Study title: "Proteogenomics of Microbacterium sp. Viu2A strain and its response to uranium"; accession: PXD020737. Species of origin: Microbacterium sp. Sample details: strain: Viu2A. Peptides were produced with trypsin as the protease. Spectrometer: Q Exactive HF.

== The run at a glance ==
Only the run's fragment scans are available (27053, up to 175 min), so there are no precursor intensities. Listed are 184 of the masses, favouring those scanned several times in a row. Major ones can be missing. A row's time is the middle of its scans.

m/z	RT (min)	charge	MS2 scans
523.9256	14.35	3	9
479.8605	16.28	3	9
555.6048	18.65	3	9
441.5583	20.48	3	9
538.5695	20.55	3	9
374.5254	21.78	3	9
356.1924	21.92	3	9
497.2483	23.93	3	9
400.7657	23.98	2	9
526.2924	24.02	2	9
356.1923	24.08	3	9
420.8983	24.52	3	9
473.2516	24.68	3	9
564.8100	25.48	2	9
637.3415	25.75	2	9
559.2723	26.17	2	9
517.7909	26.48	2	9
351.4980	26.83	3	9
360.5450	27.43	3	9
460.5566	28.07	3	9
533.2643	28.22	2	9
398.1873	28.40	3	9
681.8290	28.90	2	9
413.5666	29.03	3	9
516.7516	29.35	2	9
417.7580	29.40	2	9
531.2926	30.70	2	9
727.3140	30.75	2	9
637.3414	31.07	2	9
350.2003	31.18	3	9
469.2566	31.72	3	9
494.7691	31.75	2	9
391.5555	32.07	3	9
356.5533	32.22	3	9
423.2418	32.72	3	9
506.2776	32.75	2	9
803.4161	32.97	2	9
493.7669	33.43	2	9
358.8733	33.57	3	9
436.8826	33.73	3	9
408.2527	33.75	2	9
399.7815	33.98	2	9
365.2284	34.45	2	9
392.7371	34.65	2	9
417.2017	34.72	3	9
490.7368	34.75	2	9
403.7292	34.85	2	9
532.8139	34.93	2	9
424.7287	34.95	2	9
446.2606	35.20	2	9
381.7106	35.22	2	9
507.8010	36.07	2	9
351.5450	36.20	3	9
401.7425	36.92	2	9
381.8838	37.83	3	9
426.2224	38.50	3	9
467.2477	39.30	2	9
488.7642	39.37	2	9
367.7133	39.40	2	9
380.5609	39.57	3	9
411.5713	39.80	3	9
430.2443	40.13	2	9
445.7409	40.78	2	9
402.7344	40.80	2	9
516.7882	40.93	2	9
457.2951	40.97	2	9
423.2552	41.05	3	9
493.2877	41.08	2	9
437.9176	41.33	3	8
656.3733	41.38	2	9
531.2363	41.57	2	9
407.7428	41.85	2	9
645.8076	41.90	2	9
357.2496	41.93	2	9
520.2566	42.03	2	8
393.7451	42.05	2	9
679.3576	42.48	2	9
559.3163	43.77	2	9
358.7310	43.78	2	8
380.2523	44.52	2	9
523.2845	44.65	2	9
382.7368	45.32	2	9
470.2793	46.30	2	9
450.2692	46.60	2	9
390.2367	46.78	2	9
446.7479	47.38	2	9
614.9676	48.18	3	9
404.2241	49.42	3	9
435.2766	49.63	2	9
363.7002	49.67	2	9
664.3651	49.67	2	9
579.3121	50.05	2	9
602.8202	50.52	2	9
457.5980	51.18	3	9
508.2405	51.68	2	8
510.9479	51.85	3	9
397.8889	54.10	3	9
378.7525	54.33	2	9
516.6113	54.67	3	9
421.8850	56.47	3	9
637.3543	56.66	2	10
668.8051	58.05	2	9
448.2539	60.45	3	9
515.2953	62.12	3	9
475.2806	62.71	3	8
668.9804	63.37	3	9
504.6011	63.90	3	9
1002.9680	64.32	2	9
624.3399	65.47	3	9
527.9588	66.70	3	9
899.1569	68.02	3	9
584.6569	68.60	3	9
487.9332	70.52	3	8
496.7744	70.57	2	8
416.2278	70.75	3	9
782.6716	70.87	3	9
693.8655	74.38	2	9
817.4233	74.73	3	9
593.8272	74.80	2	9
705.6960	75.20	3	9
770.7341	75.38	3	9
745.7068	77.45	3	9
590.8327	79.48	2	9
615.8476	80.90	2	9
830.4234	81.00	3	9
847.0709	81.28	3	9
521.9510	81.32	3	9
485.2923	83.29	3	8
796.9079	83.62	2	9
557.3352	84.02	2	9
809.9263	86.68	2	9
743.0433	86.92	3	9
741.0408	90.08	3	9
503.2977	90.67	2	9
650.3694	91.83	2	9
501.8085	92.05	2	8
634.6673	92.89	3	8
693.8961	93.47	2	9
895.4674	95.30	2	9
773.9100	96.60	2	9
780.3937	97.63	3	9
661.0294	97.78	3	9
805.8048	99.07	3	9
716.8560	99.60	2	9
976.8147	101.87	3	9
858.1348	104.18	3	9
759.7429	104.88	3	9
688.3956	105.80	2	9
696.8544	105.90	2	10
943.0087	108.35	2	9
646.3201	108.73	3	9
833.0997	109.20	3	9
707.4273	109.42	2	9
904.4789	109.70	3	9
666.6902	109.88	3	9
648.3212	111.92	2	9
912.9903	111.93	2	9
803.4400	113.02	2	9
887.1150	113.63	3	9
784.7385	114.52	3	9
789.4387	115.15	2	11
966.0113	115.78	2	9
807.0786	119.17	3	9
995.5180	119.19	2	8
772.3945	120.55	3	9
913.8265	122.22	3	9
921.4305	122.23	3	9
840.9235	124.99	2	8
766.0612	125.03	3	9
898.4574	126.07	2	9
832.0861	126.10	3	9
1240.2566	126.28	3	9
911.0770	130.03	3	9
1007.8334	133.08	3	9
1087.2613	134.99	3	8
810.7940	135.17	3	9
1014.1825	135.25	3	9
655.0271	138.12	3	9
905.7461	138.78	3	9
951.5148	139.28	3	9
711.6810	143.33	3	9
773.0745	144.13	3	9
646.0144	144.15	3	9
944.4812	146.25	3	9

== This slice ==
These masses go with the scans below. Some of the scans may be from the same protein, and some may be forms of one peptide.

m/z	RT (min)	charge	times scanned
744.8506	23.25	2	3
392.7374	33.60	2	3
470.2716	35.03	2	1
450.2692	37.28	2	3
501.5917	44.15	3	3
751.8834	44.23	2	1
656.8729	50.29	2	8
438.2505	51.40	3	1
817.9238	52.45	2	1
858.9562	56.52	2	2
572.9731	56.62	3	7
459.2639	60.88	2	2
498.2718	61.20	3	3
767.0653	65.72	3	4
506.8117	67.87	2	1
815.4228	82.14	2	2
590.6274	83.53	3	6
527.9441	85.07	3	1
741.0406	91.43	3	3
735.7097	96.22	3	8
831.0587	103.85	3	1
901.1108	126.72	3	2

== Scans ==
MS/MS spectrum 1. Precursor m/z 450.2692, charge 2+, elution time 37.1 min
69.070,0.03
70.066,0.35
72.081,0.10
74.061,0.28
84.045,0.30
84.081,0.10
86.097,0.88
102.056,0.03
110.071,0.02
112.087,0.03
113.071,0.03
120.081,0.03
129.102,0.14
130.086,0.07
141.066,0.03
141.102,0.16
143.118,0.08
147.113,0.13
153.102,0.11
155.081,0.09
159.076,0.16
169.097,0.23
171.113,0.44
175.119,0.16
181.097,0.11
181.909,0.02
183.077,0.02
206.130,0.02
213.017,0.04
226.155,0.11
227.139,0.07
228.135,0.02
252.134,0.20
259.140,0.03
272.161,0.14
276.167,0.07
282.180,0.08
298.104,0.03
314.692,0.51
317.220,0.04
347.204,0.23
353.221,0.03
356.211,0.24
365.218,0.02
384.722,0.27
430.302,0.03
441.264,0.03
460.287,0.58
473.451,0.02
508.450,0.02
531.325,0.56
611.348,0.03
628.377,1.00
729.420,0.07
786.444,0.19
Identified fragments:
175.119 y1
276.167 y2
347.204 y3
460.287 y4
531.325 y5
628.377 y6
314.692 y6++
729.420 y7
365.218 y7++
786.444 y8
171.113 b2
272.161 b3
259.140 y2-NH3
611.348 y6-NH3
356.211 y7-H2O++
384.722 y8-H2O++
153.102 b2-H2O
143.118 a2
441.264 p-H2O++
141.066 int GT-H2O
141.102 int PA-CO
159.076 int GT
169.097 int PA
282.180 int PAL
353.221 int PALA
70.066 imm. P
74.061 imm. T
86.097 imm. L/I
112.087 imm. R-NH3
Match: IGTPALATR [99%]
Protein: Serine hydroxymethyltransferase (NMQ05_05625, A0ACD4B882, Microbacterium maritypicum)

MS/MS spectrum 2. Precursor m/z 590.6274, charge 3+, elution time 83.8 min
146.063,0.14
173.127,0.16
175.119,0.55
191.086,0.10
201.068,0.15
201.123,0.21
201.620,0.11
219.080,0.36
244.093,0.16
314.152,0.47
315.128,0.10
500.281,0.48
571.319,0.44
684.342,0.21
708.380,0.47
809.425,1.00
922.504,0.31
Identified fragments:
175.119 y1
500.281 y4
571.319 y5
708.380 y6
809.425 y7
922.504 y8
684.342 y13++
219.080 b2
201.068 b2-H2O
314.152 b3-H2O
191.086 a2
173.127 int SL-CO
201.123 int SL
244.093 int GAD
315.128 int AGAD
Match: MSLAAGADMITHAPLDR [99%]
Protein: Amidohydrolase (DC432_14890, A0A2T7VZK8, Microbacterium testaceum)

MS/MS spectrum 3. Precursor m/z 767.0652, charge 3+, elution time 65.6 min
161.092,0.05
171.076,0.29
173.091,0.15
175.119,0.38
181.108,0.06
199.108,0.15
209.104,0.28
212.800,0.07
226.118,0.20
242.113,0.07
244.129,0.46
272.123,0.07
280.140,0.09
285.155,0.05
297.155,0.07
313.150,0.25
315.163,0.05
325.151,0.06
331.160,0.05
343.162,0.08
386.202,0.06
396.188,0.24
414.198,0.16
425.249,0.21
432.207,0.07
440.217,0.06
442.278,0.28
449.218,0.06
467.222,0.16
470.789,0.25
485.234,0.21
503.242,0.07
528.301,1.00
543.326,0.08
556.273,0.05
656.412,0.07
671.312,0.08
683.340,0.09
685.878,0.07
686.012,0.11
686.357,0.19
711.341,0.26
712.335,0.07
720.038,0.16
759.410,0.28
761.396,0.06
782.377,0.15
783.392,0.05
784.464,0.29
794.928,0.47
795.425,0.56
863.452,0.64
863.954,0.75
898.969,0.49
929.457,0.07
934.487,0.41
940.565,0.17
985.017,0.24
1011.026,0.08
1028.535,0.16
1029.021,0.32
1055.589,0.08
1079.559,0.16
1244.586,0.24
Identified fragments:
175.119 y1
442.278 y4
543.326 y5
656.412 y6
784.464 y8
940.565 y9
470.789 y9++
1055.589 y10
528.301 y10++
685.878 y13++
759.410 y14++
794.928 y15++
863.452 y16++
898.969 y17++
934.487 y18++
985.017 y19++
1028.535 y20++
244.129 b3
331.160 b4
432.207 b5
503.242 b6
711.341 b8
782.377 b9
929.457 b10
1244.586 b13
425.249 y4-NH3
226.118 b3-H2O
313.150 b4-H2O
414.198 b5-H2O
485.234 b6-H2O
556.273 b7-H2O
671.312 b14-H2O++
761.396 p-NH3+++
173.091 int AT
181.108 int AH-CO
199.108 int TP
209.104 int AH
280.140 int AAH
795.425 y15++ iso1
863.954 y16++ iso1
Match: AATSTAAHAFSLDDRGAITPGLR [99%]
Protein: Amidohydrolase (DC432_14890, A0A2T7VZK8, Microbacterium testaceum)

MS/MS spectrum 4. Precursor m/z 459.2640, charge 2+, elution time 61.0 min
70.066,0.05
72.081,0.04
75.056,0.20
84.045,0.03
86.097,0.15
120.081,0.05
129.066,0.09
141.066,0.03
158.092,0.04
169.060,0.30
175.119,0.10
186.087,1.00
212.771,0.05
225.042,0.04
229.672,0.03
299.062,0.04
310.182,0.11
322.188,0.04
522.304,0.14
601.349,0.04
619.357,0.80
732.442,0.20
Identified fragments:
175.119 y1
322.188 y2
522.304 y4
619.357 y5
310.182 y5++
732.442 y6
186.087 b2
601.349 y5-H2O
169.060 b2-NH3
158.092 a2
70.066 imm. P
72.081 imm. V
84.045 imm. Q-NH3
86.097 imm. L/I
120.081 imm. F
Match: GQLPTVFR [99%]
Protein: Histidine--tRNA ligase (hisS, A0A4Y4BCP7, Microbacterium maritypicum)

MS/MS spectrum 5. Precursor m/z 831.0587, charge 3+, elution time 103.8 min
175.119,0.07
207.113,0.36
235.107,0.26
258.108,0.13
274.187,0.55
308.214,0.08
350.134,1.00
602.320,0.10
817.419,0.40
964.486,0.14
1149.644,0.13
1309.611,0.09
Identified fragments:
175.119 y1
274.187 y2
602.320 y5
817.419 y7
964.486 y8
1309.611 y11
235.107 b2
350.134 b3
207.113 a2
Match: SFDVPPPVLDDESEFSQVNDVR [90%]
Protein: Phosphoglyceromutase (NMQ05_13720, A0ACD4B3T7, Microbacterium maritypicum)

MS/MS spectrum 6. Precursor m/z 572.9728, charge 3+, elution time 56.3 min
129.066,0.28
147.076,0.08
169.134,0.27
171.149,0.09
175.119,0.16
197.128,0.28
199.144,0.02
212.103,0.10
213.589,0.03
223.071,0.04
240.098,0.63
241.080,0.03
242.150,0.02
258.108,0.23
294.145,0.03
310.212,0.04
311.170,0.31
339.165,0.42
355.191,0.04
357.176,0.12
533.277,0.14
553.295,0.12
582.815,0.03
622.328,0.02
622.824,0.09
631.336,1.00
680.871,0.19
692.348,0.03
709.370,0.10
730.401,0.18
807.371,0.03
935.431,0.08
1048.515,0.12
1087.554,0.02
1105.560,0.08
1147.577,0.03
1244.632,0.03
Identified fragments:
175.119 y1
709.370 y5
355.191 y5++
533.277 y8++
582.815 y9++
631.336 y10++
680.871 y11++
730.401 y12++
258.108 b2
357.176 b3
553.295 b5
692.348 y5-NH3
807.371 y6-NH3
935.431 y7-NH3
1048.515 y8-NH3
1147.577 y9-NH3
1244.632 y10-NH3
622.328 y10-H2O++
622.824 y10-NH3++
240.098 b2-H2O
241.080 b2-NH3
339.165 b3-H2O
169.134 int VP-CO
171.149 int VV-CO
197.128 int VP
199.144 int VV
242.150 int IQ
310.212 int PVI
Match: EQVVPVIQDTYNRR [70%]; alternatively EQVVPVLQDTYNRR [30%]
Leucine and isoleucine cannot be told apart here.
Protein: DNA helicase (MLI01_01330, A0A4Y4B0K4, Microbacterium maritypicum)

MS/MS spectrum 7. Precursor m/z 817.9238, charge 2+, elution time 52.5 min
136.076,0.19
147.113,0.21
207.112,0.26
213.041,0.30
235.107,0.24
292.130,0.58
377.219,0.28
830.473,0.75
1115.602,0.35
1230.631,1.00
Identified fragments:
147.113 y1
830.473 y7
1115.602 y10
1230.631 y11
235.107 b2
292.130 b3
207.112 a2
136.076 imm. Y
Match: YAGIDGEVPRTESLK [90%]
Protein: Phosphoglyceromutase (NMQ05_13720, A0ACD4B3T7, Microbacterium maritypicum)

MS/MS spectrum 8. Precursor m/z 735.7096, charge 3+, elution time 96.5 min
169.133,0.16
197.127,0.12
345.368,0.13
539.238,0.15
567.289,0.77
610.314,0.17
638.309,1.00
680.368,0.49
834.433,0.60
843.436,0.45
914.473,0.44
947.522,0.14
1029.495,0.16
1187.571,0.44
Identified fragments:
567.289 y5
680.368 y6
843.436 y7
914.473 y8
1029.495 y9
1187.571 y11
539.238 b6
638.309 b7
834.433 b9
947.522 b10
610.314 a7
169.133 int VP-CO
197.127 int VP
Match: AMHAAGVPVLAGTDAYIGSFTR [90%]
Protein: Amidohydrolase (DC432_14890, A0A2T7VZK8, Microbacterium testaceum)

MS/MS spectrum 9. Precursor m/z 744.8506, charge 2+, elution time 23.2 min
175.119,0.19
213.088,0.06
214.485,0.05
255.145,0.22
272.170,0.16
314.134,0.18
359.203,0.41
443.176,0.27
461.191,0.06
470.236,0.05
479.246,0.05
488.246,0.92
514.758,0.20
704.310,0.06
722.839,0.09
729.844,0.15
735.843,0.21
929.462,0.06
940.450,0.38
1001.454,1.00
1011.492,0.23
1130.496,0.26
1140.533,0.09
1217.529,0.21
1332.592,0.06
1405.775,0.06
Identified fragments:
175.119 y1
272.170 y2
359.203 y3
488.246 y4
704.310 y6
479.246 y8++
514.758 y9++
461.191 b4
1001.454 b9
1130.496 b10
1217.529 b11
255.145 y2-NH3
470.236 y4-H2O
940.450 y8-NH3
1011.492 y9-NH3
1140.533 y10-NH3
213.088 b2-H2O
314.134 b3-H2O
443.176 b4-H2O
735.843 p-H2O++
Match: (+42.01)-STTEAPRTDESPR [99%]
Protein: Cytochrome c oxidase subunit 1 (ctaD1, A0A4Y4B317, Microbacterium maritypicum)

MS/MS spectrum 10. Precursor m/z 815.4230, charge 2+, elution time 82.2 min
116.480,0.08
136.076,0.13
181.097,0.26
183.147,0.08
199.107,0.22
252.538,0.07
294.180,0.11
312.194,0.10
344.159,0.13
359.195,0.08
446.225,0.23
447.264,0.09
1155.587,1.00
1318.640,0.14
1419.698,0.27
Identified fragments:
359.195 y3
446.225 y4
1155.587 y11
1318.640 y12
1419.698 y13
312.194 b3
294.180 b3-H2O
183.147 a2
181.097 int PT-H2O
199.107 int PT
136.076 imm. Y
Match: IPTYPDVALVDSPDK [90%]
Protein: Amidohydrolase (DC432_14890, A0A2T7VZK8, Microbacterium testaceum)

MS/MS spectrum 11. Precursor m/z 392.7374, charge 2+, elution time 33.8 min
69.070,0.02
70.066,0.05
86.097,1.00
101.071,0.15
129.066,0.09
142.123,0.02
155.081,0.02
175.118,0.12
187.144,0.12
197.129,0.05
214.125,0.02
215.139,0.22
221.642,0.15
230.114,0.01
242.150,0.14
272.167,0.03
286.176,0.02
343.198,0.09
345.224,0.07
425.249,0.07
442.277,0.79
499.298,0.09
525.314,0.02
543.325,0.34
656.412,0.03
Against scan 3, this peptide measures about 1514.71 Da lighter. Recurring here: that scan's y1, y4, y5 and y6.
Identified fragments:
175.118 y1
345.224 y3
442.277 y4
221.642 y4++
543.325 y5
272.167 y5++
656.412 y6
129.066 b2
242.150 b3
343.198 b4
425.249 y4-NH3
525.314 y5-H2O
101.071 a2
155.081 int PG
187.144 int IT-CO
197.129 int IT-H2O
215.139 int IT
286.176 int AIT
70.066 imm. P
86.097 imm. L/I
Match: GAITPGLR [99%]
Protein: Amidohydrolase (DC432_14890, A0A2T7VZK8, Microbacterium testaceum)

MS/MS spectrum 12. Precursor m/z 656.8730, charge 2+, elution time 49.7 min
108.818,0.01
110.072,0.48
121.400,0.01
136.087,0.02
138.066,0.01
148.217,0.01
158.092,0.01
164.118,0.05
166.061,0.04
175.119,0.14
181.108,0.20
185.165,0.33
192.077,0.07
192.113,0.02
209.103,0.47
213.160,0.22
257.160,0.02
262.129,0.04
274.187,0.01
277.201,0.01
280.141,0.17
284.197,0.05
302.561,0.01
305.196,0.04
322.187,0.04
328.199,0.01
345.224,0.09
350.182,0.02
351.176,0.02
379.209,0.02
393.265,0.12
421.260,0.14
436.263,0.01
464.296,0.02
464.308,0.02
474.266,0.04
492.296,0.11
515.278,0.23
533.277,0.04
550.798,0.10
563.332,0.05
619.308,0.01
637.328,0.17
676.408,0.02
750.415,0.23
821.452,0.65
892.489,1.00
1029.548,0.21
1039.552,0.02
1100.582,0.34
Identified fragments:
175.119 y1
274.187 y2
345.224 y3
474.266 y4
637.328 y5
750.415 y6
821.452 y7
892.489 y8
1029.548 y9
515.278 y9++
1100.582 y10
550.798 y10++
213.160 b2
284.197 b3
421.260 b4
492.296 b5
563.332 b6
676.408 b7
1039.552 b10
158.092 y1-NH3
257.160 y2-NH3
328.199 y3-NH3
185.165 a2
464.296 a5
181.108 int AH-CO
209.103 int AH
280.141 int AHA
322.187 int IAH
351.176 int AHAA
110.072 imm. H
Match: VIAHAALYEAVR [99%]
Protein: Amidohydrolase (DC432_14890, A0A2T7VZK8, Microbacterium testaceum)

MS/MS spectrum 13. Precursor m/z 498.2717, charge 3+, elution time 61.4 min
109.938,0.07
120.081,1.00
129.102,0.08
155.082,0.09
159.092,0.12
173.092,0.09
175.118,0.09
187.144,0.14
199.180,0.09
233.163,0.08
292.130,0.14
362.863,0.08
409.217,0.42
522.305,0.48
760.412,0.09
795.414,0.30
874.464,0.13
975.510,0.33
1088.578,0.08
Identified fragments:
760.412 y7
874.464 y8
975.510 y9
1088.578 y10
292.130 b3
129.102 y1-H2O
120.081 imm. F
Match: SGFILTNDADLAKK [90%]
Protein: Serine hydroxymethyltransferase (NMQ05_05625, A0ACD4B882, Microbacterium maritypicum)

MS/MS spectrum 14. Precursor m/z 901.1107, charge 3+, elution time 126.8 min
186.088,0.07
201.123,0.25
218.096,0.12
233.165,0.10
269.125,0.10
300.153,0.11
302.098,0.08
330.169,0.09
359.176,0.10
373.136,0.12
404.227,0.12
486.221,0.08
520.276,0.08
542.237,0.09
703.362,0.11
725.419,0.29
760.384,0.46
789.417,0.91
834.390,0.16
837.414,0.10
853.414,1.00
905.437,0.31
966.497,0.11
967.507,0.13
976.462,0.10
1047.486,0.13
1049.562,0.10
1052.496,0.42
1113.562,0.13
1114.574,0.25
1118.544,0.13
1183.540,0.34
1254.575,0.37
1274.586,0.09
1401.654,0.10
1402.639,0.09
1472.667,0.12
Identified fragments:
542.237 y4
853.414 y7
966.497 y8
1113.562 y9
300.153 b3
486.221 b5
789.417 y7-CH4SO
1049.562 y9-CH4SO
1472.667 b15-NH3
302.098 int DDA
967.507 y8 iso1
Match: ALDDATAETMLAQGTVFIPTLTM(+15.99)M(+15.99)K [90%]
Protein: Amidohydrolase (DC432_14890, A0A2T7VZK8, Microbacterium testaceum)
Another precursor seems to contribute: NMITGAAQMDGAILVVAATDGPMAQTR (3+), giving b3 359.176, y3 404.227, y10 1047.486, b13 1274.586

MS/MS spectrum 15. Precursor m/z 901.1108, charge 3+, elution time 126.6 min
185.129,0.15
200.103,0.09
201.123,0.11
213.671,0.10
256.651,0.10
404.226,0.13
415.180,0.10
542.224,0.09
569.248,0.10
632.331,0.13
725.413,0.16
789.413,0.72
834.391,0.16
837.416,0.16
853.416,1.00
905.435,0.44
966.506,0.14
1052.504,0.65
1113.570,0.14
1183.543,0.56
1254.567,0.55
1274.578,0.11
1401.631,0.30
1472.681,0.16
The same precursor as scan 14 and at about the same time. The peaks in common include that scan's y4, y7, y8 and y9.
Identified fragments:
542.224 y4
853.416 y7
966.506 y8
1113.570 y9
185.129 b2
415.180 b4
789.413 y7-CH4SO
569.248 b6-H2O
1472.681 b15-NH3
Match: ALDDATAETMLAQGTVFIPTLTM(+15.99)M(+15.99)K [90%]
Protein: Amidohydrolase (DC432_14890, A0A2T7VZK8, Microbacterium testaceum)

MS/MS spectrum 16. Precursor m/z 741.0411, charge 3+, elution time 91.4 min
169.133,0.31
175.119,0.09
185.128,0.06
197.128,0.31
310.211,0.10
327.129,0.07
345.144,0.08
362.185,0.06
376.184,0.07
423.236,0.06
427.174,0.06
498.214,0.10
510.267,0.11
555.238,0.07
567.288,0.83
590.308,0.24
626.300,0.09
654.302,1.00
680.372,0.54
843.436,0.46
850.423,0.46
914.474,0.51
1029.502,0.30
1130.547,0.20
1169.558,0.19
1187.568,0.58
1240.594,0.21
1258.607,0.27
Relative to scan 8, this peptide measures about 15.99 Da heavier. Shared peaks include that scan's y5, y6, y7, y8, y9 and y11. Moved by the same mass: scan 8's b6 to 555.238, b7 to 654.302, b9 to 850.423.
Identified fragments:
175.119 y1
423.236 y3
510.267 y4
567.288 y5
680.372 y6
843.436 y7
914.474 y8
1029.502 y9
1130.547 y10
1187.568 y11
1258.607 y12
427.174 b4
498.214 b5
555.238 b6
654.302 b7
376.184 b8++
850.423 b9
1169.558 y11-H2O
1240.594 y12-H2O
590.308 b7-CH4SO
169.133 int VP-CO
185.128 int LA
197.128 int VP
310.211 int PVL
Match: AM(+15.99)HAAGVPVLAGTDAYIGSFTR [99%]
Protein: Amidohydrolase (DC432_14890, A0A2T7VZK8, Microbacterium testaceum)

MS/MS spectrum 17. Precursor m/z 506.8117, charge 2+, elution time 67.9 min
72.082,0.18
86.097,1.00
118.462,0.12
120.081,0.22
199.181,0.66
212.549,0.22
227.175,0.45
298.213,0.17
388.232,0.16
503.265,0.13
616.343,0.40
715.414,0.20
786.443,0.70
Identified fragments:
388.232 y3
503.265 y4
616.343 y5
715.414 y6
786.443 y7
227.175 b2
298.213 b3
199.181 a2
72.082 imm. V
86.097 imm. L/I
Match: LLAVIDNVR [99%]
Protein: GntR family transcriptional regulator (F6W70_11030, A0AAD3ZXJ8, Microbacterium maritypicum)

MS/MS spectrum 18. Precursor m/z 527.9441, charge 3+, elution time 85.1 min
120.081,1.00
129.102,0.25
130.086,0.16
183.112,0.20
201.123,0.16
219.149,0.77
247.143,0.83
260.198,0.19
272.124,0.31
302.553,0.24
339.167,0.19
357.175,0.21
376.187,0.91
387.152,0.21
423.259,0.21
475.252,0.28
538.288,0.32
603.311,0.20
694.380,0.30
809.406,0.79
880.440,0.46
Identified fragments:
260.198 y2
423.259 y3
538.288 y4
694.380 y6
809.406 y7
880.440 y8
247.143 b2
376.187 b3
475.252 b4
603.311 b5
129.102 y1-H2O
130.086 y1-NH3
219.149 a2
272.124 int DGV
339.167 int EVQ-H2O
357.175 int EVQ
387.152 int DGVD
120.081 imm. F
Match: FVEVQVADGVDYIK [99%]
Protein: Amidohydrolase (DC432_14890, A0A2T7VZK8, Microbacterium testaceum)

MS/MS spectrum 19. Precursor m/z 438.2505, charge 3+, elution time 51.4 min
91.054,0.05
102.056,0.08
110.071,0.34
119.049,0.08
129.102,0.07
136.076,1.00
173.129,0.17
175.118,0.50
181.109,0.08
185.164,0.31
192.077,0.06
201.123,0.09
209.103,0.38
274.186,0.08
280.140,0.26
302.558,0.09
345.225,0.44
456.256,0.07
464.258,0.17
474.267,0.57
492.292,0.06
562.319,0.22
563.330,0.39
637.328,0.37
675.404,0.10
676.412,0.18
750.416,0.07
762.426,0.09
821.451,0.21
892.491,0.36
Same neutral mass as scan 12, in a different charge state, but 2 min later. Recurring here: that scan's y1, y2, y3, y4, y5, y6, y7 and y8.
Identified fragments:
175.118 y1
274.186 y2
345.225 y3
474.267 y4
637.328 y5
750.416 y6
821.451 y7
892.491 y8
492.292 b5
563.330 b6
676.412 b7
456.256 y4-H2O
185.164 a2
181.109 int AH-CO
209.103 int AH
280.140 int AHA
102.056 imm. E
110.071 imm. H
136.076 imm. Y
Match: VIAHAALYEAVR [99%]
Protein: Amidohydrolase (DC432_14890, A0A2T7VZK8, Microbacterium testaceum)

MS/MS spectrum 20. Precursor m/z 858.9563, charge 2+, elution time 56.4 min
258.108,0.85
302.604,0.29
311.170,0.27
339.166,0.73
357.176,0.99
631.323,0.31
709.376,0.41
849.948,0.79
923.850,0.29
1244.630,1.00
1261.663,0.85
Identified fragments:
709.376 y5
1261.663 y10
258.108 b2
357.176 b3
1244.630 y10-NH3
339.166 b3-H2O
849.948 p-H2O++
Match: EQVVPVIQDTYNRR [65%]; alternatively EQVVPVLQDTYNRR [25%]
Leucine and isoleucine cannot be told apart here.
Protein: DNA helicase (MLI01_01330, A0A4Y4B0K4, Microbacterium maritypicum)

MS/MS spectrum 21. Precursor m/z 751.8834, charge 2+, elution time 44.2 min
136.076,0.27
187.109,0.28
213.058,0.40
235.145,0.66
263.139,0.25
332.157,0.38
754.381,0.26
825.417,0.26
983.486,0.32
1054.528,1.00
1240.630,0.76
Identified fragments:
754.381 y6
825.417 y7
983.486 y9
1054.528 y10
1240.630 y12
263.139 b2
332.157 b3-H2O
235.145 a2
187.109 int VS
136.076 imm. Y
Match: YVSVAGTAEVVHDR [90%]
Protein: Pyridoxamine 5'-phosphate oxidase family protein (PWF71_09860, A0AAJ5V905, Microbacterium maritypicum)

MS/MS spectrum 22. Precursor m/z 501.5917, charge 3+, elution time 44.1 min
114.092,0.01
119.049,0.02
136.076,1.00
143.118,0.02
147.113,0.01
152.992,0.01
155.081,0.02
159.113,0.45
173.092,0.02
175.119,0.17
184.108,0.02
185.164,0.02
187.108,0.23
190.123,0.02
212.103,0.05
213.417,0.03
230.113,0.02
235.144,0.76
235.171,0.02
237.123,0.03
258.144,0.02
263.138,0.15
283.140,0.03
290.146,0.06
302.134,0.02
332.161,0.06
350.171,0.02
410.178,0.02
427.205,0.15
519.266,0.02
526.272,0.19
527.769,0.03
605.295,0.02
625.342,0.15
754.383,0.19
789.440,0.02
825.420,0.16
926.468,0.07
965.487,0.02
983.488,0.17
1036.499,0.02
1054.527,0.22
Same neutral mass as scan 21, in a different charge state and at about the same time. Recurring here: scan 21's b2, y6, y7, y9 and y10.
Identified fragments:
175.119 y1
290.146 y2
427.205 y3
526.272 y4
625.342 y5
754.383 y6
825.420 y7
926.468 y8
983.488 y9
1054.527 y10
527.769 y10++
263.138 b2
350.171 b3
410.178 y3-NH3
965.487 y9-H2O
332.161 b3-H2O
235.144 a2
155.081 int TA-H2O
159.113 int VS-CO
173.092 int TA
187.108 int VS
212.103 int AGT-H2O
230.113 int AGT
258.144 int SVA
302.134 int TAE
136.076 imm. Y
Match: YVSVAGTAEVVHDR [99%]
Protein: Pyridoxamine 5'-phosphate oxidase family protein (PWF71_09860, A0AAJ5V905, Microbacterium maritypicum)

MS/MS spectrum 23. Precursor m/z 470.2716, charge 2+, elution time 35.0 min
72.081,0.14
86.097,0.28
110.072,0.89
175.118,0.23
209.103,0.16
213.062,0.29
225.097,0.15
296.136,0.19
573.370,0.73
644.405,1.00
Identified fragments:
175.118 y1
644.405 y6
296.136 b3
72.081 imm. V
86.097 imm. L/I
110.072 imm. H
Match: GHTVVSIAR [70%]
Protein: NAD-dependent epimerase (MTE01_10490, A0A4Y3QIR0, Microbacterium testaceum), if the peptide is right

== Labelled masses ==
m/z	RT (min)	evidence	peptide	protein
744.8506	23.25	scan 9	(+42.01)-STTEAPRTDESPR	ctaD1
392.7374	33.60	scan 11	GAITPGLR	Amidohydrolase (A0A2T7VZK8)
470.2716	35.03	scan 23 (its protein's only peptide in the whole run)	GHTVVSIAR (uncertain)	NAD-dependent epimerase (A0A4Y3QIR0), if the peptide is right (rests on one peptide)
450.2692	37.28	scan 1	IGTPALATR	Serine hydroxymethyltransferase (A0ACD4B882)
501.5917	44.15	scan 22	YVSVAGTAEVVHDR	Pyridoxamine 5'-phosphate oxidase family protein (A0AAJ5V905)
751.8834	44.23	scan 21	YVSVAGTAEVVHDR	Pyridoxamine 5'-phosphate oxidase family protein (A0AAJ5V905)
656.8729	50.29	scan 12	VIAHAALYEAVR	Amidohydrolase (A0A2T7VZK8)
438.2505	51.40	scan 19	VIAHAALYEAVR	Amidohydrolase (A0A2T7VZK8)
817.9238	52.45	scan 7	YAGIDGEVPRTESLK	Phosphoglyceromutase (A0ACD4B3T7)
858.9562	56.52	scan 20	EQVVPVIQDTYNRR (I or L uncertain)	DNA helicase (A0A4Y4B0K4)
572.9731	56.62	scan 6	EQVVPVIQDTYNRR (I or L uncertain)	DNA helicase (A0A4Y4B0K4)
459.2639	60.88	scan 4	GQLPTVFR	hisS
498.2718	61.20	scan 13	SGFILTNDADLAKK	Serine hydroxymethyltransferase (A0ACD4B882)
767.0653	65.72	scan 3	AATSTAAHAFSLDDRGAITPGLR	Amidohydrolase (A0A2T7VZK8)
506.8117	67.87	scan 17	LLAVIDNVR	GntR family transcriptional regulator (A0AAD3ZXJ8)
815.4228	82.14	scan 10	IPTYPDVALVDSPDK	Amidohydrolase (A0A2T7VZK8)
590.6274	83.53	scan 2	MSLAAGADMITHAPLDR	Amidohydrolase (A0A2T7VZK8)
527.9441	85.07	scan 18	FVEVQVADGVDYIK	Amidohydrolase (A0A2T7VZK8)
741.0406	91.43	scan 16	AM(+15.99)HAAGVPVLAGTDAYIGSFTR	Amidohydrolase (A0A2T7VZK8)
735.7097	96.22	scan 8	AMHAAGVPVLAGTDAYIGSFTR	Amidohydrolase (A0A2T7VZK8)
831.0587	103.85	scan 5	SFDVPPPVLDDESEFSQVNDVR	Phosphoglyceromutase (A0ACD4B3T7)
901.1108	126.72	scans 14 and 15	ALDDATAETMLAQGTVFIPTLTM(+15.99)M(+15.99)K	Amidohydrolase (A0A2T7VZK8)

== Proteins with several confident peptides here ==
- Scans 1 and 13: 2 peptides of Serine hydroxymethyltransferase (NMQ05_05625, A0ACD4B882, Microbacterium maritypicum). These scans cover residues 239-252 and 370-378 of its 424 residues.
- Scans 2, 3, 8, 10, 11, 12, 14, 15, 16, 18 and 19: 8 peptides of Amidohydrolase (DC432_14890, A0A2T7VZK8, Microbacterium testaceum). These scans cover residues 129-143, 147-160, 187-240, 265-286 and 336-358 of its 388 residues.
- Scans 5 and 7: 2 peptides of Phosphoglyceromutase (NMQ05_13720, A0ACD4B3T7, Microbacterium maritypicum). These scans cover residues 119-155 of its 249 residues.